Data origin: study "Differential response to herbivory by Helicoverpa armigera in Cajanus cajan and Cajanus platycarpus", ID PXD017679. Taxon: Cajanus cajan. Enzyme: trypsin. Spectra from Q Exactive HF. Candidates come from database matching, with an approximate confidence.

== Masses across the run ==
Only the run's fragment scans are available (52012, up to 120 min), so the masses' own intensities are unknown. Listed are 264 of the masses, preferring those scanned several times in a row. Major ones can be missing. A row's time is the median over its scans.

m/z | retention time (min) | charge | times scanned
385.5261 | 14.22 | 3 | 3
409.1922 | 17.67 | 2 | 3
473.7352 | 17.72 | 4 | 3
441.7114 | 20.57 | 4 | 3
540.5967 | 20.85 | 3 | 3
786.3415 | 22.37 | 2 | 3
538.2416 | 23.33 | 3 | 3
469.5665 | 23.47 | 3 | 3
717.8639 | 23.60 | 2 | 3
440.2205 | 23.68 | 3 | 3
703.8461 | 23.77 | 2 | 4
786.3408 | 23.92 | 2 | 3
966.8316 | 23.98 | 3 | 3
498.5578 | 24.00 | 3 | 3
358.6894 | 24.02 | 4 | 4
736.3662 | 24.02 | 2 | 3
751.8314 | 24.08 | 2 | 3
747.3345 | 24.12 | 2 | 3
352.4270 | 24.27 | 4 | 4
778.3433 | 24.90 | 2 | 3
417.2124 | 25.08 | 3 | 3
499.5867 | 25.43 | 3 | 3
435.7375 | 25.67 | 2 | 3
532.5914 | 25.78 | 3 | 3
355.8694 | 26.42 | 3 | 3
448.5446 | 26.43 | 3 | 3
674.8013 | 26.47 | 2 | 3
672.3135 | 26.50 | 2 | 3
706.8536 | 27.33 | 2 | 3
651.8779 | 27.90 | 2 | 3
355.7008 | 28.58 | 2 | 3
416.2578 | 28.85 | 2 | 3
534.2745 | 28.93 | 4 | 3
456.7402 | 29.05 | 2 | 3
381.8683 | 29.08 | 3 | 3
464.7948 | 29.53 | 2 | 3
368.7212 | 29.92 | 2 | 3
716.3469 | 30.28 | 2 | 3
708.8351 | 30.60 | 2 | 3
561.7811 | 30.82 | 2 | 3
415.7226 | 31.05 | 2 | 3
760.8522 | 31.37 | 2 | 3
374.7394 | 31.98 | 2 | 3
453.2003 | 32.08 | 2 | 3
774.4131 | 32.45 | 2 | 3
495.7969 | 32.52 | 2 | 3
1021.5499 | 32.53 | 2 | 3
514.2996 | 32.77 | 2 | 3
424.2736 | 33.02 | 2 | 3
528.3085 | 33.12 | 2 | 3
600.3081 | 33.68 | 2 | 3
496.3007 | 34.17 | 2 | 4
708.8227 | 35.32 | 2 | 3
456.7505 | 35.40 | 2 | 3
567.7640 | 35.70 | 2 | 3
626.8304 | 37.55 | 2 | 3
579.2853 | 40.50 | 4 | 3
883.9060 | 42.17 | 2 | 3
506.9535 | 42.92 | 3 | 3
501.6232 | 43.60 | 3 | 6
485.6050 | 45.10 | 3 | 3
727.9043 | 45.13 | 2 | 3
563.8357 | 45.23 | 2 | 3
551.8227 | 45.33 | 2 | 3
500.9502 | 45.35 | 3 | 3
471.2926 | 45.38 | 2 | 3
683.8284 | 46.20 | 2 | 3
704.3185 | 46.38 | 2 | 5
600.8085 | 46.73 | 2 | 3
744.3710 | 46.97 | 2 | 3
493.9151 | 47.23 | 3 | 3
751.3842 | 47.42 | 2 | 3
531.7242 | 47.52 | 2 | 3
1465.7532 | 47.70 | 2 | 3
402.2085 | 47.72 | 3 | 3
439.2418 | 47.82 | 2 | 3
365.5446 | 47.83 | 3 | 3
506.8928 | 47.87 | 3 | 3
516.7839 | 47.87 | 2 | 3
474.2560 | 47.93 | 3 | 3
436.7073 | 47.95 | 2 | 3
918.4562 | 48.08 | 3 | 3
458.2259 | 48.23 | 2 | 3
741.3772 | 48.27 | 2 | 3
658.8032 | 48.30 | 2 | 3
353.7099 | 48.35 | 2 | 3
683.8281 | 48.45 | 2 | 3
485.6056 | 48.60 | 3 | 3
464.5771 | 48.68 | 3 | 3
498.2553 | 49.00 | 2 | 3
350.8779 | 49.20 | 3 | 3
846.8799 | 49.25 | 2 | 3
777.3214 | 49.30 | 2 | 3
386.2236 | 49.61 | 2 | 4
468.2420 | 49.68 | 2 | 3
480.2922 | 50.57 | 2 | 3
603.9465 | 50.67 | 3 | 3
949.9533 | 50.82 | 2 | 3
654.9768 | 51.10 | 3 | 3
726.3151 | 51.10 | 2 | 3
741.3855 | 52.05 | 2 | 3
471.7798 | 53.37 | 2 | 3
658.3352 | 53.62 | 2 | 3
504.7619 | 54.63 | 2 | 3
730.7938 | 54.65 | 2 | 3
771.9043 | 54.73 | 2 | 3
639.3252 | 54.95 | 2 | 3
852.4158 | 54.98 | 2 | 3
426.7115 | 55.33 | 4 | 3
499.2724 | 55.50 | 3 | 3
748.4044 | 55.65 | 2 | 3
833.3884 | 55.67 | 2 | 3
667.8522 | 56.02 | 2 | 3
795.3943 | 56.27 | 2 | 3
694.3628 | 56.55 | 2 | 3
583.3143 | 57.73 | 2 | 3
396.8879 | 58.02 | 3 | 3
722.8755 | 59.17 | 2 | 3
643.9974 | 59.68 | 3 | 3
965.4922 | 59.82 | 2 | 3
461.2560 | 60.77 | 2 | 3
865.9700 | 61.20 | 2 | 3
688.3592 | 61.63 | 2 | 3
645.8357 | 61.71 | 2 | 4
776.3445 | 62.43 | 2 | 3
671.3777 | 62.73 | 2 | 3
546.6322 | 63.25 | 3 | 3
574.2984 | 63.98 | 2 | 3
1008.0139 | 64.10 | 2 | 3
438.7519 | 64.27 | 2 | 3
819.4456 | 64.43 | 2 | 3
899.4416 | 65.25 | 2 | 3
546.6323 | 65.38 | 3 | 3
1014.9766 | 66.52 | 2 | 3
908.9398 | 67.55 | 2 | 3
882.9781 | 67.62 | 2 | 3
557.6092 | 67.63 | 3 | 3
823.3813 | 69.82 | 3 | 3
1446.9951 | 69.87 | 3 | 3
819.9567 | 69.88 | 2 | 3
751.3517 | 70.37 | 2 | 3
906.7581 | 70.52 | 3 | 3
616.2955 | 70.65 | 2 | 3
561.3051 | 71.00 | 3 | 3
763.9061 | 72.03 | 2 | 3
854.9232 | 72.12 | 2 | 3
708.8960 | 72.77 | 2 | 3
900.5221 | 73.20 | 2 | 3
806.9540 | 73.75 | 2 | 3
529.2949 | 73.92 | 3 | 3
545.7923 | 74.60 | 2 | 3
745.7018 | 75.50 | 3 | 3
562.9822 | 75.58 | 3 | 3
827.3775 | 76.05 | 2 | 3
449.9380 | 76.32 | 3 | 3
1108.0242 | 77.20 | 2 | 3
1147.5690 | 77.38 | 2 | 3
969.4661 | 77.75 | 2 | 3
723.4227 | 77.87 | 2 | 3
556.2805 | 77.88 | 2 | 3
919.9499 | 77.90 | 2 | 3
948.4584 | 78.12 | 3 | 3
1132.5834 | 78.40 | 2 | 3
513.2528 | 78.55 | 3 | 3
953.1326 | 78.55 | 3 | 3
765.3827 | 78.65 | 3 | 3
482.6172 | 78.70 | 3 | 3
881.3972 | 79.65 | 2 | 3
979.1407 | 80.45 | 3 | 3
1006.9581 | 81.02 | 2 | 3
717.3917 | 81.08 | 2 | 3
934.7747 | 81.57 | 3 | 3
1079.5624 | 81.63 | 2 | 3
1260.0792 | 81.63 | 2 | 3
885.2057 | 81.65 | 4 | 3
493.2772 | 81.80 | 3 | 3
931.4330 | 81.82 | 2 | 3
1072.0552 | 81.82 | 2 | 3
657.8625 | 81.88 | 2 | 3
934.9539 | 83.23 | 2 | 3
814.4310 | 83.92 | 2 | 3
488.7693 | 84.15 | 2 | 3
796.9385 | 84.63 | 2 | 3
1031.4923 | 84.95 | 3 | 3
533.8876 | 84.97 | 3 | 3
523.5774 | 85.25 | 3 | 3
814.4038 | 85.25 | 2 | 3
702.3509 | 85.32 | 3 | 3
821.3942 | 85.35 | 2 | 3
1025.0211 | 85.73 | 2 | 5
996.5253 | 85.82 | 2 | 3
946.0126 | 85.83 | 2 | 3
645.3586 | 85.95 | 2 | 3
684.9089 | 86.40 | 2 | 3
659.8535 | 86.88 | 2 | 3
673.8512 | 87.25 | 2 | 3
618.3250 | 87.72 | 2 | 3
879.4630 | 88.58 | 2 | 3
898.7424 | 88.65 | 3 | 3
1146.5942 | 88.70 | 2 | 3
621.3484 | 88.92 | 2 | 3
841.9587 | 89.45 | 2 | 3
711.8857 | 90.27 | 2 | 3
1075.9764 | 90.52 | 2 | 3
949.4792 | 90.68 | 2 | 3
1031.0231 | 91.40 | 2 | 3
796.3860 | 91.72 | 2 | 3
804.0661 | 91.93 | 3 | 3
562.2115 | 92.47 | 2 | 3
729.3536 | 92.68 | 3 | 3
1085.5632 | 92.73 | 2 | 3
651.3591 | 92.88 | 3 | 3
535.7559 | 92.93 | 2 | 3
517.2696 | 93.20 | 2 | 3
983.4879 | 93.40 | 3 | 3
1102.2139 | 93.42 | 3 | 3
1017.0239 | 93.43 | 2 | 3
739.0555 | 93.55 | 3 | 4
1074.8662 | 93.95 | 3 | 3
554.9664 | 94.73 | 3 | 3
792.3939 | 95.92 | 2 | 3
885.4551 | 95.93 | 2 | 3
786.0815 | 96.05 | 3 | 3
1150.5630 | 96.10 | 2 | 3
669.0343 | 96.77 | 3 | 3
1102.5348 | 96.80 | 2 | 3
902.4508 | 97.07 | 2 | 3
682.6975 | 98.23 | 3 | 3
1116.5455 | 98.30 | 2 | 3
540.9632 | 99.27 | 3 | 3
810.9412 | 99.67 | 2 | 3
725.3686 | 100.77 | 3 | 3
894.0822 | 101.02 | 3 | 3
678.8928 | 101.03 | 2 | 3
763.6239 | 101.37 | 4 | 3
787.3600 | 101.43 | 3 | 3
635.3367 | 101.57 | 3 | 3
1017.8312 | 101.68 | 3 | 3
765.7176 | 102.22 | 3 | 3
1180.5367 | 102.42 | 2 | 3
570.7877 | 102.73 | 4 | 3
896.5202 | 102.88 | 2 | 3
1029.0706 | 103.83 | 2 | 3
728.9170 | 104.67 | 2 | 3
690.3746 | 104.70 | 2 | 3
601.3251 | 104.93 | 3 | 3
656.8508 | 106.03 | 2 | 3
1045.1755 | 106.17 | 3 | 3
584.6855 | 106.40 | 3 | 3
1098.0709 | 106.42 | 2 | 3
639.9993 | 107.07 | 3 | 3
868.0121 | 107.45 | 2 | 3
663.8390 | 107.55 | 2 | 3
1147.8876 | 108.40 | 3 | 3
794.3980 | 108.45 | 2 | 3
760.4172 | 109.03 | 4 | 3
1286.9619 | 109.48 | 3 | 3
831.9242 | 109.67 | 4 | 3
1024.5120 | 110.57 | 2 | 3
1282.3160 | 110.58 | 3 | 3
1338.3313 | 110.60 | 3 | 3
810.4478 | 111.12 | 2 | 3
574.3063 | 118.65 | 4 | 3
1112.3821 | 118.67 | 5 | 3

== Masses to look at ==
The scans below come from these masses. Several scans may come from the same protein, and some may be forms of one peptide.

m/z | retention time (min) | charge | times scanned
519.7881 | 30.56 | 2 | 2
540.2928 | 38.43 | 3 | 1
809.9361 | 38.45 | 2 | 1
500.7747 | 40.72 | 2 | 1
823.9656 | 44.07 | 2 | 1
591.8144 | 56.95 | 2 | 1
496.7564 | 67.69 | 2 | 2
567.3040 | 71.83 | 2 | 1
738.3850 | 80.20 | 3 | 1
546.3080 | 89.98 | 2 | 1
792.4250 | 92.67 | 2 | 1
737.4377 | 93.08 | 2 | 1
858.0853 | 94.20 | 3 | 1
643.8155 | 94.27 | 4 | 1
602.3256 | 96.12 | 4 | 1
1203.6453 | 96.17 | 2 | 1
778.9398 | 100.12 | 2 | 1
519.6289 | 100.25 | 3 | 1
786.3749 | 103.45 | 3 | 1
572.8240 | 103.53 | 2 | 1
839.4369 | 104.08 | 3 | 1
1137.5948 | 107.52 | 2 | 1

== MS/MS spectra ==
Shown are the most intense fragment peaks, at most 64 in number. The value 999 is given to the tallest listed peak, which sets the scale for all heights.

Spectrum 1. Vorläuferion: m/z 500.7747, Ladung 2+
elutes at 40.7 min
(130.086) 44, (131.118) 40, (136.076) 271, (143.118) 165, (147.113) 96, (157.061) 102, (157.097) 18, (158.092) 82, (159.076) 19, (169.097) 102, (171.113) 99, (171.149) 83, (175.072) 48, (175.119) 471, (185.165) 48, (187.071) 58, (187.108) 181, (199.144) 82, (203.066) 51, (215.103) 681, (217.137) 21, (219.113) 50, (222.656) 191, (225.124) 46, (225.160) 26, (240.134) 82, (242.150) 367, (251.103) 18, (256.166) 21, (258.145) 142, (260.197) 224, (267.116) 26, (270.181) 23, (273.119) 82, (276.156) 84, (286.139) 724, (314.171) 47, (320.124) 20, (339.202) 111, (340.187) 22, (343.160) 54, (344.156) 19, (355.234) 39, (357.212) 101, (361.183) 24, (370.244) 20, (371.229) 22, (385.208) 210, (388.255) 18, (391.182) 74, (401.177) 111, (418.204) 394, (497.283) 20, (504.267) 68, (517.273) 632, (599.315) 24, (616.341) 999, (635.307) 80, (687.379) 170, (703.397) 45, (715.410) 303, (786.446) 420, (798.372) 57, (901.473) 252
Proposed sequence: VDAVVVGADR 99%
Marked peaks: 616.341 is y6; 286.139 is b3; 215.103 is b2; 517.273 is y5; 175.119 is y1; 786.446 is y8; 418.204 is y4; 715.410 is y7; 901.473 is y9; 385.208 is b4; 187.108 is a2; 143.118 is int. AV-28; 258.145 is a3; 401.177 is y4-17; 357.212 is a4; 171.113 is int. AV; 171.149 is int. VV-28; 158.092 is y1-17; 273.119 is y2-17; 199.144 is int. VV; 187.071 is int. DA; 343.160 is int. VGAD; 355.234 is int. VVVG; 361.183 is y3; 599.315 is y6-17; 270.181 is int. AVV; 256.166 is int. VVG; 159.076 is int. DA-28; 344.156 is y3-17; 157.097 is int. VG
Probably co-isolated: SDYMLDEK/2 at m/z 500.72, with 147.113 is y1; 203.066 is b2; 276.156 is y2; 391.182 is y3; 504.267 is y4; 635.307 is y5; 798.372 is y6

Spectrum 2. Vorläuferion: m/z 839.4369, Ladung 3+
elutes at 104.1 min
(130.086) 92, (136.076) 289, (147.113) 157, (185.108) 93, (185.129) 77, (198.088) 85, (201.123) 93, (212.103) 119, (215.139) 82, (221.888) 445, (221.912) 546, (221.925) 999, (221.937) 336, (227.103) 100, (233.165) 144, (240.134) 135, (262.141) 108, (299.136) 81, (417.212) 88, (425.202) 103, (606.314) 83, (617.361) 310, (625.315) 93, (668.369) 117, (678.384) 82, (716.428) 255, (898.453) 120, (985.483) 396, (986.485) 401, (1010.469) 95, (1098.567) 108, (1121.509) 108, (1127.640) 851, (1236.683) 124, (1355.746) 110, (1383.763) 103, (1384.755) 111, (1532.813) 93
Proposed sequence: no confident match

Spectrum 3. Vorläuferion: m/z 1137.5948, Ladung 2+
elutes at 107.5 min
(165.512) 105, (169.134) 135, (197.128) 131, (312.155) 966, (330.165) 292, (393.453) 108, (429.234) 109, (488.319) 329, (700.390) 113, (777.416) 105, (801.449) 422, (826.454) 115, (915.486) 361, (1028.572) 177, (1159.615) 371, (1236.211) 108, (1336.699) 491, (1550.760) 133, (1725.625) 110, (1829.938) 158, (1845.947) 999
Proposed sequence: DTLVPVVNNYMINPTDLVTR 90%
Marked peaks: 1845.947 is y16; 312.155 is b3-18; 801.449 is y7; 1159.615 is y10; 915.486 is y8; 488.319 is y4; 330.165 is b3; 1028.572 is y9; 169.134 is int. VP-28; 1550.760 is y13; 197.128 is int. VP; 429.234 is b4

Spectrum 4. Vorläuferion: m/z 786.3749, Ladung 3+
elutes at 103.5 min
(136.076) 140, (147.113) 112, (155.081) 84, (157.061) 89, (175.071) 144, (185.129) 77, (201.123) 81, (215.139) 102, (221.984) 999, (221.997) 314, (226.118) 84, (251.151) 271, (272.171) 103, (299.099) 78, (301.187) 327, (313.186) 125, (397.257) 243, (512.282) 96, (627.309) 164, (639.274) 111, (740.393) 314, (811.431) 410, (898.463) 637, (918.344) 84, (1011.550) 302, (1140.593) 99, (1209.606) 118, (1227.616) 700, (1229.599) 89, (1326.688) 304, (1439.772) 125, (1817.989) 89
Proposed sequence: DSNDGTEQALVSELSALDDHLK 99%
Marked peaks: 1227.616 is y11; 898.463 is y8; 811.431 is y7; 740.393 is y6; 1326.688 is y12; 1011.550 is y9; 251.151 is int. HL; 397.257 is y3; 627.309 is y5; 175.071 is a2; 313.186 is int. QAL; 1439.772 is y13; 1209.606 is y11-18; 147.113 is y1; 1140.593 is y10; 512.282 is y4; 918.344 is b9; 201.123 is int. LS; 299.099 is b3-18; 185.129 is int. AL

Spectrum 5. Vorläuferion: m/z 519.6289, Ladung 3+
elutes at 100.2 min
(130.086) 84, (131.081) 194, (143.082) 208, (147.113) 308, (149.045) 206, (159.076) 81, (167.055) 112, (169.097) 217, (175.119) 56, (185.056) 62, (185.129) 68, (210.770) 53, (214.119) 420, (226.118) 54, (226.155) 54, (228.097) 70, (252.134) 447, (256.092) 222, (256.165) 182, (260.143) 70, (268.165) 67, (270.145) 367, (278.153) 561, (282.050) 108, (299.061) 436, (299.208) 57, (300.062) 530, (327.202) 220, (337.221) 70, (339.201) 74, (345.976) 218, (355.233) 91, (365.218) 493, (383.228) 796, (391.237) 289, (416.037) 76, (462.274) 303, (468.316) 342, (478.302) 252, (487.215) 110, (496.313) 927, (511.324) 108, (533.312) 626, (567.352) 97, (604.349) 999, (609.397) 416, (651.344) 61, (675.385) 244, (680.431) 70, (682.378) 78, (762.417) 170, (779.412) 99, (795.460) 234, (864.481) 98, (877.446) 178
Proposed sequence: IPATLIADSAAAALMK 99%
Marked peaks: 604.349 is y6; 496.313 is b5; 383.228 is b4; 533.312 is y5; 278.153 is y2; 365.218 is b4-18; 252.134 is int. PAT-18; 214.119 is int. AAA; 609.397 is b6; 270.145 is int. PAT; 468.316 is a5; 147.113 is y1; 462.274 is y4; 391.237 is y3; 478.302 is b5-18; 675.385 is y7; 795.460 is b8; 327.202 is int. AAAL; 169.097 is int. PA; 143.082 is int. AA; 131.081 is int. SA-28; 256.165 is int. AAL; 877.446 is y9; 762.417 is y8; 864.481 is b9-18; 567.352 is int. PATLIA; 355.233 is a4; 130.086 is y1-17; 159.076 is int. SA; 260.143 is y2-18; 680.431 is b7; 185.129 is int. IA

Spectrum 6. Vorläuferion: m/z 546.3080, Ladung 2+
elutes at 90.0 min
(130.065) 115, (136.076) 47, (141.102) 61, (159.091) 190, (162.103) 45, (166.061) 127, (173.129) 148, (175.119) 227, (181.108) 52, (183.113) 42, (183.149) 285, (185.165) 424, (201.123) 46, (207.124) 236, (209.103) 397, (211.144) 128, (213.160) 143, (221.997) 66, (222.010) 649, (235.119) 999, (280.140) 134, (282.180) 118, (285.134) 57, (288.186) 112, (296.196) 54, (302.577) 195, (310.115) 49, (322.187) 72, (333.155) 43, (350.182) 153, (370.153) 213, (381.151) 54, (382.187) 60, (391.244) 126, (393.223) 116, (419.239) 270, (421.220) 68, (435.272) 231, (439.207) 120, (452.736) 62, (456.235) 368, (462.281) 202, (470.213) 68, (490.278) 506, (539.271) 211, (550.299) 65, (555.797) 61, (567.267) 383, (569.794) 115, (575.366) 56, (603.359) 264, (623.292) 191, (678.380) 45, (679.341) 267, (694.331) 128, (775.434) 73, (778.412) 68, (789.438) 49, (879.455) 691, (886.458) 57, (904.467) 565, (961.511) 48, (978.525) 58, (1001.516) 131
Proposed sequence: IVTVEDFLR 99%
Marked peaks: 879.455 is y7; 185.165 is a2; 679.341 is y5; 435.272 is y3; 175.119 is y1; 213.160 is b2; 778.412 is y6; 550.299 is y4; 978.525 is y8; 296.196 is b3-18

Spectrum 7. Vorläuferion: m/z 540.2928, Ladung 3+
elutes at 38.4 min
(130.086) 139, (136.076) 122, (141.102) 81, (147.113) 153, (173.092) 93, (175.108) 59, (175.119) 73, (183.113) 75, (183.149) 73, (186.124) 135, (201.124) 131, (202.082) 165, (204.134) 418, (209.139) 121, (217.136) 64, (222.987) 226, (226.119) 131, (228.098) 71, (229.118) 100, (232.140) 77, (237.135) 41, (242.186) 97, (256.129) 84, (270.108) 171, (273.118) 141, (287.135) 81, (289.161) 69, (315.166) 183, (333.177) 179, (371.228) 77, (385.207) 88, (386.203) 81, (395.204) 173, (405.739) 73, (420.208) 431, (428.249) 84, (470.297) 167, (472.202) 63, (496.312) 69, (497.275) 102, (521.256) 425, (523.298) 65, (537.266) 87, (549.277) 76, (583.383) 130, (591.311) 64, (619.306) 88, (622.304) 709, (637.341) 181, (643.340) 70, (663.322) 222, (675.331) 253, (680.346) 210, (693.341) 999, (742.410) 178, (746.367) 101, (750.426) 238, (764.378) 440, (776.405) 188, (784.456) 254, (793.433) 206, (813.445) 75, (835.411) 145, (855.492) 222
Proposed sequence: LKEVISNAAATTSEGK 99%
Marked peaks: 693.341 is y7; 622.304 is y6; 764.378 is y8; 420.208 is y4; 521.256 is y5; 204.134 is y2; 784.456 is b7; 675.331 is y7-18; 855.492 is b8; 680.346 is y14-18^2+; 315.166 is y3-18; 333.177 is y3; 470.297 is b4; 202.082 is int. SN; 147.113 is y1; 835.411 is y9; 273.118 is int. SNA; 130.086 is y1-17; 186.124 is y2-18; 201.124 is int. IS; 583.383 is b5; 746.367 is y8-18; 229.118 is int. EV; 242.186 is b2; 173.092 is int. AT; 428.249 is b8^2+; 386.203 is int. ISNA; 371.228 is b3; 183.113 is int. IS-18

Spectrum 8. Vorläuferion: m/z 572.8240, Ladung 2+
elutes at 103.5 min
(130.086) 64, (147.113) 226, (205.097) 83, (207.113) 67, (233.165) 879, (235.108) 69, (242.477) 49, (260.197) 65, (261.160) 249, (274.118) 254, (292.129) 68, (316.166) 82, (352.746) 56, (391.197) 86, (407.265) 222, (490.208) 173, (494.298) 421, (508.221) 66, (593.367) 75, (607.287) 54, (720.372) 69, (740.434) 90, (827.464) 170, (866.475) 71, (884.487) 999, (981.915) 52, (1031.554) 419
Proposed sequence: IFGSFVSFLK 99%
Marked peaks: 884.487 is y8; 233.165 is a2; 494.298 is y4; 1031.554 is y9; 274.118 is int. FGS-18; 261.160 is b2; 147.113 is y1; 407.265 is y3; 827.464 is y7; 740.434 is y6; 391.197 is int. GSFV; 205.097 is int. FG; 593.367 is y5; 866.475 is y8-18; 235.108 is int. SF; 720.372 is b7-18; 292.129 is int. FGS; 207.113 is int. SF-28; 260.197 is y2; 130.086 is y1-17

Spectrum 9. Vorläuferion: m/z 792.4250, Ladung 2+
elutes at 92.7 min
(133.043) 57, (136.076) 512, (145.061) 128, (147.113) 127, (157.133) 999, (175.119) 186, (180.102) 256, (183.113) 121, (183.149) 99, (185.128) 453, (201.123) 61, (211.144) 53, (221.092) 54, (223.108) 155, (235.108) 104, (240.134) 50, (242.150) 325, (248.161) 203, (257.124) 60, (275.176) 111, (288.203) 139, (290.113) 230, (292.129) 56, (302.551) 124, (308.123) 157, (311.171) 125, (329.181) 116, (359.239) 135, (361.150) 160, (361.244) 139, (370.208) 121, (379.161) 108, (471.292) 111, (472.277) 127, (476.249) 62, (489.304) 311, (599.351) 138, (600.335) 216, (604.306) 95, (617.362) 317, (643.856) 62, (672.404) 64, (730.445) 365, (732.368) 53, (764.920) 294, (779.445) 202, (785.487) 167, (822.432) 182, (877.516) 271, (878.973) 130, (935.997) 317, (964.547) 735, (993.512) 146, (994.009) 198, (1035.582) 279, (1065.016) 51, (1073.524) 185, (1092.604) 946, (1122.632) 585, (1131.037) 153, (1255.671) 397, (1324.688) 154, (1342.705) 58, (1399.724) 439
Proposed sequence: AIGSYGASFIQQLTK 99%
Marked peaks: 157.133 is a2; 1092.604 is y10; 964.547 is y8; 136.076 is imm Y; 185.128 is b2; 1399.724 is y13; 1255.671 is y11; 730.445 is y6; 242.150 is b3; 617.362 is y5; 489.304 is y4; 1035.582 is y9; 877.516 is y7; 290.113 is int. GSY-18; 600.335 is y5-17; 248.161 is y2; 308.123 is int. GSY; 1324.688 is y12-18; 361.244 is y3; 599.351 is y5-18; 145.061 is int. GS; 472.277 is y4-17; 147.113 is y1; 311.171 is b4-18; 370.208 is int. IQQ; 329.181 is b4; 471.292 is y4-18; 379.161 is int. SYGA; 235.108 is int. SF; 476.249 is int. SFIQ; 257.124 is int. QQ; 1342.705 is y12; 292.129 is int. YGA; 221.092 is int. YG

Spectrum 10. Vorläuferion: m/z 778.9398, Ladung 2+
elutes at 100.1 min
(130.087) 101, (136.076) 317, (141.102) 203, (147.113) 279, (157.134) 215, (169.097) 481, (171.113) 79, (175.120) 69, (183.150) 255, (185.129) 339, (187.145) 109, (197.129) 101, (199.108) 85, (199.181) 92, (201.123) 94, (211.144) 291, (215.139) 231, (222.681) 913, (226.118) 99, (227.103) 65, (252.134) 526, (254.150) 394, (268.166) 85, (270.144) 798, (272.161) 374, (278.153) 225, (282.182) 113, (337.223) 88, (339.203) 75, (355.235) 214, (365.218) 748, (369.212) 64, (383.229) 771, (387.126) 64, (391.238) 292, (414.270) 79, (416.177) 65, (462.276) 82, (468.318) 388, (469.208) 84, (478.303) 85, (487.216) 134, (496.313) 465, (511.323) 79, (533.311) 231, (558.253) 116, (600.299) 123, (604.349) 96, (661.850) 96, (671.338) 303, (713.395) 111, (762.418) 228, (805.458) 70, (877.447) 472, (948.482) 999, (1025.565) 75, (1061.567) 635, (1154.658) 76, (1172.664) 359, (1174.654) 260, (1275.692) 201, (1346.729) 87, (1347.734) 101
Same neutral mass as scan 5, at another charge and at about the same time. The peaks in common include that scan's y1, y2, y3, y4, y5, y6, y8 and y9.
Proposed sequence: IPATLIADSAAAALMK 99%
Marked peaks: 948.482 is y10; 270.144 is int. PAT; 383.229 is b4; 365.218 is b4-18; 1061.567 is y11; 252.134 is int. PAT-18; 169.097 is int. PA; 877.447 is y9; 496.313 is b5; 468.318 is a5; 185.129 is int. IA; 391.238 is y3; 211.144 is b2; 147.113 is y1; 1174.654 is y12; 183.150 is a2; 533.311 is y5; 215.139 is int. TL; 762.418 is y8; 278.153 is y2; 157.134 is int. IA-28; 355.235 is a4; 141.102 is int. PA-28; 1275.692 is y13; 282.182 is b3; 713.395 is y15-18^2+; 187.145 is int. TL-28; 197.129 is int. TL-18; 130.087 is y1-17; 1347.734 is y14 isotope; 604.349 is y6; 1346.729 is y14; 478.303 is b5-18; 462.276 is y4

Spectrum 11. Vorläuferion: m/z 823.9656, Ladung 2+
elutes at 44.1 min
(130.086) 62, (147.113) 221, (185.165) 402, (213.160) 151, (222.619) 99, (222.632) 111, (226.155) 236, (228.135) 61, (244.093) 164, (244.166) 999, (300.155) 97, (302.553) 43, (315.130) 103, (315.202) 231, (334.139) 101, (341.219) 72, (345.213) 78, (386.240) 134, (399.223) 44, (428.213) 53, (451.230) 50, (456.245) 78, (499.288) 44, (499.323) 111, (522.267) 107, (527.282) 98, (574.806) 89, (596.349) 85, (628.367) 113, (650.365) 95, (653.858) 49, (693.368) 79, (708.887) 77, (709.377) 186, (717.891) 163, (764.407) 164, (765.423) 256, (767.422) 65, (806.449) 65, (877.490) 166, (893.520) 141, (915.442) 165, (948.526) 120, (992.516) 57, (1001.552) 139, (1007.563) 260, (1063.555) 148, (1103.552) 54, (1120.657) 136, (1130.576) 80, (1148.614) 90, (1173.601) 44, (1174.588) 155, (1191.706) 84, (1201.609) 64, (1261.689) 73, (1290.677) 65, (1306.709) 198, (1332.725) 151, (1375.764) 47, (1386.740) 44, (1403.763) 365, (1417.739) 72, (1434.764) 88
Proposed sequence: TK(me)AAKEYVIAGWAPK 85%; anything else 15%
Marked peaks: 244.166 is b2; 1403.763 is b13; 226.155 is b2-18; 315.202 is b3; 147.113 is y1; 1332.725 is b12; 1001.552 is b9-17; 386.240 is b4; 1261.689 is y11; 341.219 is int. VIAG; 806.449 is b7; 130.086 is y1-17; 1375.764 is a13; 1386.740 is b13-17

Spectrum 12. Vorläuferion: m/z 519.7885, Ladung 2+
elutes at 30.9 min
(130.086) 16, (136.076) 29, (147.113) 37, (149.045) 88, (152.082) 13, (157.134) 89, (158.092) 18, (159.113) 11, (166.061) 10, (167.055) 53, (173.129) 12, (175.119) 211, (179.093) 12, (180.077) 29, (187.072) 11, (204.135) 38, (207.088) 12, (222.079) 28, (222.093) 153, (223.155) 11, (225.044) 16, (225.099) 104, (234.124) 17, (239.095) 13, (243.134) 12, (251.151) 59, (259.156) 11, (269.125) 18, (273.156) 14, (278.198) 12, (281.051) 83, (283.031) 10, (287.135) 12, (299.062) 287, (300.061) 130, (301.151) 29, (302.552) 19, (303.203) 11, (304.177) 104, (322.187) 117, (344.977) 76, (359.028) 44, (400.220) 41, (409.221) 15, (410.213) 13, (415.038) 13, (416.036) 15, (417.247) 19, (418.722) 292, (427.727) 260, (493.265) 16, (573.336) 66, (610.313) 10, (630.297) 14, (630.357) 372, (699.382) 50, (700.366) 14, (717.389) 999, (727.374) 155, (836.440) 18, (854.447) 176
Proposed sequence: ALHSGGVLER 99%
Marked peaks: 717.389 is y7; 630.357 is y6; 418.722 is y8-18^2+; 427.727 is y8^2+; 175.119 is y1; 854.447 is y8; 322.187 is b3; 304.177 is b3-18; 225.099 is int. HS; 157.134 is a2; 573.336 is y5; 251.151 is int. LH; 699.382 is y7-18; 400.220 is y3-17; 301.151 is int. SGGV; 417.247 is y3; 836.440 is y8-18; 158.092 is y1-17; 409.221 is b4; 700.366 is y7-17; 243.134 is int. LE; 287.135 is y2-17; 207.088 is int. HS-18; 223.155 is int. LH-28

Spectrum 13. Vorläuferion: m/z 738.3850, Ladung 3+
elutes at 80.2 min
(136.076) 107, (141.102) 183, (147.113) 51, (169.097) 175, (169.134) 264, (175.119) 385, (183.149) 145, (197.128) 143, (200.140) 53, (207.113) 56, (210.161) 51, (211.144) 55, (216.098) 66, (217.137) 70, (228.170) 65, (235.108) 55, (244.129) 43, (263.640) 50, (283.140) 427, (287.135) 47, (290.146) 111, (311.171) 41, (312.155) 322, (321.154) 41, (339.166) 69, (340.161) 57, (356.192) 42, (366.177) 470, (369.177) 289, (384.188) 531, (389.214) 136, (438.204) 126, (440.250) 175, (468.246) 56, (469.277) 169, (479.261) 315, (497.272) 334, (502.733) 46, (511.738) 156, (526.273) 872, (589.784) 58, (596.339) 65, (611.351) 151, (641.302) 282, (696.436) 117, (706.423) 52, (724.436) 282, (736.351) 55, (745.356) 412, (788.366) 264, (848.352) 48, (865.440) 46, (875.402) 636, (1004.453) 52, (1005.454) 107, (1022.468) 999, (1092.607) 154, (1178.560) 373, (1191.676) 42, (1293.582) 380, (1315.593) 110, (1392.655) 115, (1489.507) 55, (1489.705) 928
Proposed sequence: KVPANTIPVDGVFSFDHVDR 99%
Marked peaks: 1022.468 is y8; 1489.705 is y13; 526.273 is y4; 875.402 is y7; 384.188 is int. PANT; 283.140 is int. PAN; 745.356 is y13^2+; 175.119 is y1; 1293.582 is y11; 1178.560 is y10; 497.272 is int. PANTI; 312.155 is int. PVD; 369.177 is int. PVDG; 641.302 is y5; 724.436 is b7; 169.134 is int. VP-28; 788.366 is y6; 141.102 is int. PA-28; 169.097 is int. PA; 511.738 is y8^2+; 1092.607 is b11; 611.351 is b6; 197.128 is int. VP; 389.214 is y3; 438.204 is y7^2+; 696.436 is a7; 1392.655 is y12; 290.146 is y2; 216.098 is int. NT; 228.170 is b2; 596.339 is b12^2+; 589.784 is y10^2+; 207.113 is int. FS-28; 468.246 is int. PVDGV; 211.144 is b2-17; 235.108 is int. FS; 736.351 is y13-18^2+; 1004.453 is y8-18; 706.423 is b7-18; 210.161 is b2-18; 263.640 is y4^2+; 287.135 is int. ANT; 502.733 is y8-18^2+; 1191.676 is b12; 321.154 is y5^2+

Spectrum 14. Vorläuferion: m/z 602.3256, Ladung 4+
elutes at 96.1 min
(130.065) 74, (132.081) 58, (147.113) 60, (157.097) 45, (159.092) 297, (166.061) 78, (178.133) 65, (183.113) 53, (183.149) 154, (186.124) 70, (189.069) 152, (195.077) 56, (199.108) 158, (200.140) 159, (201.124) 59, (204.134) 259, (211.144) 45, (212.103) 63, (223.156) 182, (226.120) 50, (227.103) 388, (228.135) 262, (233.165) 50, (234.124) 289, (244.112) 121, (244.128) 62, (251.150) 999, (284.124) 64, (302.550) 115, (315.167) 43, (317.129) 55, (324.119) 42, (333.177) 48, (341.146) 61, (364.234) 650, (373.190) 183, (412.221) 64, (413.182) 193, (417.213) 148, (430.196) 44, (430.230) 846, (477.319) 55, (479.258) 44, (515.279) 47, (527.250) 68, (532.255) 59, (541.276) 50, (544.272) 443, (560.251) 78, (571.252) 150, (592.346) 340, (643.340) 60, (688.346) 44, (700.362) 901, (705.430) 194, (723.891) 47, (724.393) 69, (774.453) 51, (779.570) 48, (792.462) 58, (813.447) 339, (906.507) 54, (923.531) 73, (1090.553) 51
Proposed sequence: LHLIDLSNKPEWFLGVNPEGK 99%
Marked peaks: 251.150 is b2; 700.362 is y7; 430.230 is y4; 364.234 is b3; 544.272 is y5; 227.103 is int. PE; 592.346 is b5; 813.447 is y8; 159.092 is imm W; 204.134 is y2; 705.430 is b6; 413.182 is int. PEW; 223.156 is a2; 199.108 is int. PE-28; 560.251 is int. PEWF; 186.124 is y2-18; 724.393 is b12^2+ isotope; 527.250 is y5-17; 412.221 is y4-18; 284.124 is int. PEG; 212.103 is int. NP; 341.146 is int. NPE; 147.113 is y1; 643.340 is y6; 201.124 is int. LS; 792.462 is b7; 477.319 is b4; 906.507 is b8; 183.113 is int. LS-18; 774.453 is b7-18; 541.276 is int. KPEW; 333.177 is y3; 723.891 is b12^2+; 157.097 is int. GV; 430.196 is int. DLSN; 479.258 is int. HLID; 315.167 is y3-18

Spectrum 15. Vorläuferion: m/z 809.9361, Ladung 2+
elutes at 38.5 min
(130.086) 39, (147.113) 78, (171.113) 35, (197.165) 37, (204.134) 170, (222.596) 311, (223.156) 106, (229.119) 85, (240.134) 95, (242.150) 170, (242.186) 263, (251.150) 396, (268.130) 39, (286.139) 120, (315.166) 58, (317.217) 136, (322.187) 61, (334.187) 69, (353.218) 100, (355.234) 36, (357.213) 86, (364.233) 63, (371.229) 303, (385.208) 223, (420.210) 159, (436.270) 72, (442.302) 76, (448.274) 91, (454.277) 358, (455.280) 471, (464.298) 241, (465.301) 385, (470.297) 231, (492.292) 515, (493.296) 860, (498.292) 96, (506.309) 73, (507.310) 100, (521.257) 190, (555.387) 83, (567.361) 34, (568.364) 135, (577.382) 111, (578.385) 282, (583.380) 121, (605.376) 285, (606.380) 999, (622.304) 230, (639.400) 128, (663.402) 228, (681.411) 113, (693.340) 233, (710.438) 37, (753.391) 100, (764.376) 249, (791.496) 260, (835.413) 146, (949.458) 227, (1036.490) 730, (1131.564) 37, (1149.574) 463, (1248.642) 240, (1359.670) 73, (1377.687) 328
Same neutral mass as scan 7, in a different charge state and at about the same time. Recurring here: that scan's y1, y2, y4, y5, y6, y7, y8 and y9.
Proposed sequence: LKEVISNAAATTSEGK 99%
Marked peaks: 1036.490 is y11; 1149.574 is y12; 1377.687 is y14; 371.229 is b3; 242.186 is b2; 764.376 is y8; 1248.642 is y13; 693.340 is y7; 470.297 is b4; 622.304 is y6; 949.458 is y10; 521.257 is y5; 204.134 is y2; 420.210 is y4; 835.413 is y9; 583.380 is b5; 353.218 is b3-18; 753.391 is y15^2+; 357.213 is int. KEV; 555.387 is a5; 147.113 is y1; 442.302 is a4; 1359.670 is y14-18; 315.166 is y3-18; 130.086 is y1-17; 1131.564 is y12-18

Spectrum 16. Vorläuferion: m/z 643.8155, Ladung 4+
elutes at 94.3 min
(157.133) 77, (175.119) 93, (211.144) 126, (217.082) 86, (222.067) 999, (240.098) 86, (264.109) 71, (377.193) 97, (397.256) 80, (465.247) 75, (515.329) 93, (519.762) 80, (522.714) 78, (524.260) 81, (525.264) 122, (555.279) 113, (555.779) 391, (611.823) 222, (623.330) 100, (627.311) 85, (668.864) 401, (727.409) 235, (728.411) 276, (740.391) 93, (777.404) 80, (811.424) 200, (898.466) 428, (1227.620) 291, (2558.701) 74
Relative to scan 4, the neutral mass is about 215.13 Da heavier. Shared peaks include that scan's y3, y5, y6, y7, y8 and y11.
Proposed sequence: SKDSNDGTEQALVSELSALDDHLK 90%
Marked peaks: 898.466 is y8; 1227.620 is y11; 811.424 is y7; 740.391 is y6; 627.311 is y5; 397.256 is y3; 522.714 is b10-18^2+

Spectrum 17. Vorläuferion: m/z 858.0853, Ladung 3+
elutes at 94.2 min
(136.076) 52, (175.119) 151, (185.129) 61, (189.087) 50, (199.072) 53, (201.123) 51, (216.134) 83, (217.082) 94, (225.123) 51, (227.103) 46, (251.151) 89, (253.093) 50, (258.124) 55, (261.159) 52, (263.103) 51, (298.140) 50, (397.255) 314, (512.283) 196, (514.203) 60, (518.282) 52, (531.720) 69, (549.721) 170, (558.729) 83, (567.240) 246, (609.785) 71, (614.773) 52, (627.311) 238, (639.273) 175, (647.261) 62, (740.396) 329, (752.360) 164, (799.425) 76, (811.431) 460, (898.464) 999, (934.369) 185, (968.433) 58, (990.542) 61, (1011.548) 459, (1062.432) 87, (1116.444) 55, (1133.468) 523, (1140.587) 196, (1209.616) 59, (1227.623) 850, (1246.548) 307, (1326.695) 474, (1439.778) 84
Same neutral mass as scan 16, in a different charge state and at about the same time. Recurring here: scan 16's y3, y5, y6, y7, y8 and y11.
Proposed sequence: SKDSNDGTEQALVSELSALDDHLK 99%
Marked peaks: 898.464 is y8; 1227.623 is y11; 1133.468 is b11; 1326.695 is y12; 811.431 is y7; 1011.548 is y9; 740.396 is y6; 397.255 is y3; 1246.548 is b12; 567.240 is b11^2+; 627.311 is y5; 1140.587 is y10; 512.283 is y4; 934.369 is b9; 217.082 is int. SE; 251.151 is int. HL; 1062.432 is b10; 1439.778 is y13; 558.729 is b11-17^2+; 216.134 is b2; 531.720 is b10^2+; 647.261 is b6; 185.129 is int. AL; 1209.616 is y11-18; 1116.444 is b11-17; 199.072 is int. SE-18; 614.773 is b12-18^2+; 201.123 is int. LS; 189.087 is int. SE-28; 253.093 is int. DH

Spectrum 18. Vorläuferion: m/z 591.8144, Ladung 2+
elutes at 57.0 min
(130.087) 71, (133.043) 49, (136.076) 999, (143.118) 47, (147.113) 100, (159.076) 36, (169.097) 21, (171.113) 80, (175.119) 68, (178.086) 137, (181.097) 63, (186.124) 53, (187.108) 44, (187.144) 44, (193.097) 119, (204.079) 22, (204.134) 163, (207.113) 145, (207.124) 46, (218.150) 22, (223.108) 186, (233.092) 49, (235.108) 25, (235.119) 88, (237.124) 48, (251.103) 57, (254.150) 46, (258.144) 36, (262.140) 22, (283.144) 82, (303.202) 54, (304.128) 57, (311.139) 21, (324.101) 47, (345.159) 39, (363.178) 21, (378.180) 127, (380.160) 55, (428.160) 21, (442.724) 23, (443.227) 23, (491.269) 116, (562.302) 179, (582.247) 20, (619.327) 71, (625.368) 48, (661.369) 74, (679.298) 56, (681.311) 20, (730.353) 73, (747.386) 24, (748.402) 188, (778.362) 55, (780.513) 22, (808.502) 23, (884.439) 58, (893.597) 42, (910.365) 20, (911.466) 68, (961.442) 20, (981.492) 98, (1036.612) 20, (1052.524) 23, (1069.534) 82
Proposed sequence: IGTYSVALC(cam)AK 99%
Marked peaks: 136.076 is imm Y; 748.402 is y7; 223.108 is int. YS-28; 562.302 is y5; 378.180 is y3; 491.269 is y4; 147.113 is y1; 1069.534 is y10; 171.113 is b2; 661.369 is y6; 130.087 is y1-17; 911.466 is y8; 251.103 is int. YS; 133.043 is imm C(cam); 233.092 is int. YS-18; 143.118 is a2; 254.150 is b3-18; 187.108 is int. SV; 345.159 is int. ALC(cam); 159.076 is int. GT; 258.144 is int. SVA; 218.150 is y2; 169.097 is int. SV-18

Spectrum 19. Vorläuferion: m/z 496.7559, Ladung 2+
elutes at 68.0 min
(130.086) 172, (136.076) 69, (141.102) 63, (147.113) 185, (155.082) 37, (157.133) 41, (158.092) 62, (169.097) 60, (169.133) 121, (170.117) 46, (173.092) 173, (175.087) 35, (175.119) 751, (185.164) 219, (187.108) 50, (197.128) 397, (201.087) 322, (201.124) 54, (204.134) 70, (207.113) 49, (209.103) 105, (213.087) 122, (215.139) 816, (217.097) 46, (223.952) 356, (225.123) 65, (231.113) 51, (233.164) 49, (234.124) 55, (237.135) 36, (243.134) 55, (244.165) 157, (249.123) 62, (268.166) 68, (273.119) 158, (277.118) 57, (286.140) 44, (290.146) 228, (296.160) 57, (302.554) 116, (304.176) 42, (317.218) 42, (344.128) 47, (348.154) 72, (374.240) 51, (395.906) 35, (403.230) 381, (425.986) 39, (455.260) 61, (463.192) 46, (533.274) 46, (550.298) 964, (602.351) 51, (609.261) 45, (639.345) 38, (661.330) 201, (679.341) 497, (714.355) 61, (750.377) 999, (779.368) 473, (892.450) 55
Proposed sequence: ELAEFLDR 99%
Marked peaks: 750.377 is y6; 550.298 is y4; 215.139 is a2; 175.119 is y1; 679.341 is y5; 403.230 is y3; 201.087 is int. AE; 290.146 is y2; 661.330 is y5-18; 173.092 is int. AE-28; 273.119 is y2-17; 348.154 is int. AEF; 225.123 is b2-18; 249.123 is int. EF-28; 158.092 is y1-17; 296.160 is b3-18; 277.118 is int. EF; 243.134 is b2; 533.274 is y4-17

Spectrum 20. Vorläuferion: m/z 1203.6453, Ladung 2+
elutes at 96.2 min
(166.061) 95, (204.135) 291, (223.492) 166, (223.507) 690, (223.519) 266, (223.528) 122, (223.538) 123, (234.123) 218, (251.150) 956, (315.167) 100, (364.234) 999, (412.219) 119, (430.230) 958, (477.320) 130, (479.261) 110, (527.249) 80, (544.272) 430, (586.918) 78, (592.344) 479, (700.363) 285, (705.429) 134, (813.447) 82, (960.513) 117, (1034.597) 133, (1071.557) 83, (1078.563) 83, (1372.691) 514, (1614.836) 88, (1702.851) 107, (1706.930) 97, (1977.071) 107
Same neutral mass as scan 14, at another charge and at about the same time. Recurring here: scan 14's b4, b5, b6, y2, y4, y5, y7 and y8.
Proposed sequence: LHLIDLSNKPEWFLGVNPEGK 99%
Marked peaks: 364.234 is b3; 430.230 is y4; 251.150 is b2; 1372.691 is y12; 592.344 is b5; 544.272 is y5; 204.135 is y2; 700.363 is y7; 705.429 is b6; 1034.597 is b9; 477.320 is b4; 412.219 is y4-18; 960.513 is y9; 479.261 is int. HLID; 1977.071 is b17; 315.167 is y3-18; 1706.930 is b14; 1614.836 is y14; 813.447 is y8; 527.249 is y5-17

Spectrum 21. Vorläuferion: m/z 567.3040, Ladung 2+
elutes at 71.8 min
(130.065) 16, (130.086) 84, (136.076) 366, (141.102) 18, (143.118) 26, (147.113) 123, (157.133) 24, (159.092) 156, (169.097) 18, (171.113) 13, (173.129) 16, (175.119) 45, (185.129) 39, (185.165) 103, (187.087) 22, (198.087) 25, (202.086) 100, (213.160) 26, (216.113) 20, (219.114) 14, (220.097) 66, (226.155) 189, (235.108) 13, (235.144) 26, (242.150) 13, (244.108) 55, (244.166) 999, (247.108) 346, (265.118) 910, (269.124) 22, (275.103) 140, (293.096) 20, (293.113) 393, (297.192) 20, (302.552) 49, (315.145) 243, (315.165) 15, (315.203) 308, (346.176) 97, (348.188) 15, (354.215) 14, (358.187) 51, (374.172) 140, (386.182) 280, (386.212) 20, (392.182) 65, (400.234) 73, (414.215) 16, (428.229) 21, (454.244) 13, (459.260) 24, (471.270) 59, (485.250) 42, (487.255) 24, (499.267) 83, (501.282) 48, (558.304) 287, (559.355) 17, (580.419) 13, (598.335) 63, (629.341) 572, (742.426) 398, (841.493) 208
Proposed sequence: EYVIAGWAPK 99%
Marked peaks: 244.166 is y2; 265.118 is a2; 629.341 is y6; 742.426 is y7; 293.113 is b2; 136.076 is imm Y; 315.203 is y3; 558.304 is y5; 386.182 is int. AGWA; 315.145 is int. AGW; 841.493 is y8; 226.155 is y2-18; 159.092 is imm W; 275.103 is b2-18; 374.172 is b3-18; 147.113 is y1; 185.165 is int. VI-28; 130.086 is y1-17; 392.182 is b3; 244.108 is int. GW; 501.282 is y4; 185.129 is int. IA; 213.160 is int. VI; 487.255 is b4-18; 157.133 is int. IA-28; 428.229 is int. IAGW; 297.192 is y3-18; 216.113 is int. GW-28; 141.102 is int. AP-28; 169.097 is int. AP; 242.150 is int. IAG

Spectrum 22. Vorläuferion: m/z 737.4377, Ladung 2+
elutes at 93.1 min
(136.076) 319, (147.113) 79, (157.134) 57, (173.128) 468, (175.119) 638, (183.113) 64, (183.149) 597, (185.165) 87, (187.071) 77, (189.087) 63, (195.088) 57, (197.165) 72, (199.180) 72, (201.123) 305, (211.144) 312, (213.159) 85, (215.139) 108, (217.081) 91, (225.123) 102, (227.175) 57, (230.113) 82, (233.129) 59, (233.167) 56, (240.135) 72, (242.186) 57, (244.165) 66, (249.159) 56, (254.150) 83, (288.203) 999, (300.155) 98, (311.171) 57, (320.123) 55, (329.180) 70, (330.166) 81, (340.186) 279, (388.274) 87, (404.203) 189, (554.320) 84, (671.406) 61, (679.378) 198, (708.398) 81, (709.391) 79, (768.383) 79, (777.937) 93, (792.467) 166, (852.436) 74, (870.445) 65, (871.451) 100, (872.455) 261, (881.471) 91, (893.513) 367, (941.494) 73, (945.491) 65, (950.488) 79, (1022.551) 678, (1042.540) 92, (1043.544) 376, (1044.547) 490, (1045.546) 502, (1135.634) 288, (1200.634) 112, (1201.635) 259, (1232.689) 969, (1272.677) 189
Proposed sequence: KLPLETLYLDIR 99%
Marked peaks: 288.203 is y2; 1232.689 is y10; 1022.551 is y8; 175.119 is y1; 893.513 is y7; 136.076 is imm Y; 1135.634 is y9; 340.186 is int. PLE; 679.378 is y5; 792.467 is y6; 554.320 is int. PLETL; 242.186 is b2

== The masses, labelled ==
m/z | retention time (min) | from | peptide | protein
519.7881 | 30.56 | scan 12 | ALHSGGVLER | Methylthioribose-1-phosphate isomerase (A0A151RME1)
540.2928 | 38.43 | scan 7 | LKEVISNAAATTSEGK | Methylthioribose-1-phosphate isomerase (A0A151RME1)
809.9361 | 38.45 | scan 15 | LKEVISNAAATTSEGK | Methylthioribose-1-phosphate isomerase (A0A151RME1)
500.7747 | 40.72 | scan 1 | VDAVVVGADR | Methylthioribose-1-phosphate isomerase (A0A151RME1)
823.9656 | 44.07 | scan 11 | TK(me)AAKEYVIAGWAPK | Glutathione S-transferase DHAR2 (A0A151U811)
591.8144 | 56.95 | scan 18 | IGTYSVALC(cam)AK | Methylthioribose-1-phosphate isomerase (A0A151RME1)
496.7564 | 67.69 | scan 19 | ELAEFLDR | Gibberellin receptor GID1L2 (A0A151TWX3)
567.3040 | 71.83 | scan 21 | EYVIAGWAPK | Glutathione S-transferase DHAR2 (A0A151U811)
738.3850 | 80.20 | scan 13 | KVPANTIPVDGVFSFDHVDR | Gibberellin receptor GID1L2 (A0A151TWX3)
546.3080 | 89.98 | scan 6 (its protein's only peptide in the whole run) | IVTVEDFLR | Calmodulin-binding protein 60 E (A0A151T0J4) (rests on one peptide)
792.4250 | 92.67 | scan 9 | AIGSYGASFIQQLTK | Methylthioribose-1-phosphate isomerase (A0A151RME1)
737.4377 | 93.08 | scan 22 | KLPLETLYLDIR | Methylthioribose-1-phosphate isomerase (A0A151RME1)
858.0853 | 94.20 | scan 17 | SKDSNDGTEQALVSELSALDDHLK | Glutathione S-transferase DHAR2 (A0A151U811)
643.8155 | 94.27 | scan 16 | SKDSNDGTEQALVSELSALDDHLK | Glutathione S-transferase DHAR2 (A0A151U811)
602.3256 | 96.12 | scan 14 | LHLIDLSNKPEWFLGVNPEGK | Glutathione S-transferase DHAR2 (A0A151U811)
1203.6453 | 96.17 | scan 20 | LHLIDLSNKPEWFLGVNPEGK | Glutathione S-transferase DHAR2 (A0A151U811)
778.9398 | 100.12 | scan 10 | IPATLIADSAAAALMK | Methylthioribose-1-phosphate isomerase (A0A151RME1)
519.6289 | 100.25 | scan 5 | IPATLIADSAAAALMK | Methylthioribose-1-phosphate isomerase (A0A151RME1)
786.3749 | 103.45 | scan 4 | DSNDGTEQALVSELSALDDHLK | Glutathione S-transferase DHAR2 (A0A151U811)
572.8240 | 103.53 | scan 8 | IFGSFVSFLK | Glutathione S-transferase DHAR2 (A0A151U811)
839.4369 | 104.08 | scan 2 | no label | -
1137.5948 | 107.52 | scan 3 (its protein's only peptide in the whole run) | DTLVPVVNNYMINPTDLVTR | glycerophosphodiester phosphodiesterase (A0A151SPN9) (rests on one peptide)

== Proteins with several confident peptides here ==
- Scans 1, 5, 7, 9, 10, 12, 15, 18 and 22: 7 peptides of Methylthioribose-1-phosphate isomerase (KK1_034834, A0A151RME1). These scans cover residues 31-42, 115-130, 153-167, 196-205, 230-245, 249-258 and 269-279 of its 374 residues.
- Scans 4, 8, 11, 14, 16, 17, 20 and 21: 6 peptides of Glutathione S-transferase DHAR2 (KK1_008158, A0A151U811). These scans cover residues 39-59, 102-135 and 195-209 of its 212 residues.
- Scans 13 and 19: 2 peptides of Gibberellin receptor GID1L2 (KK1_010781, A0A151TWX3). These scans cover residues 44-71 of its 344 residues.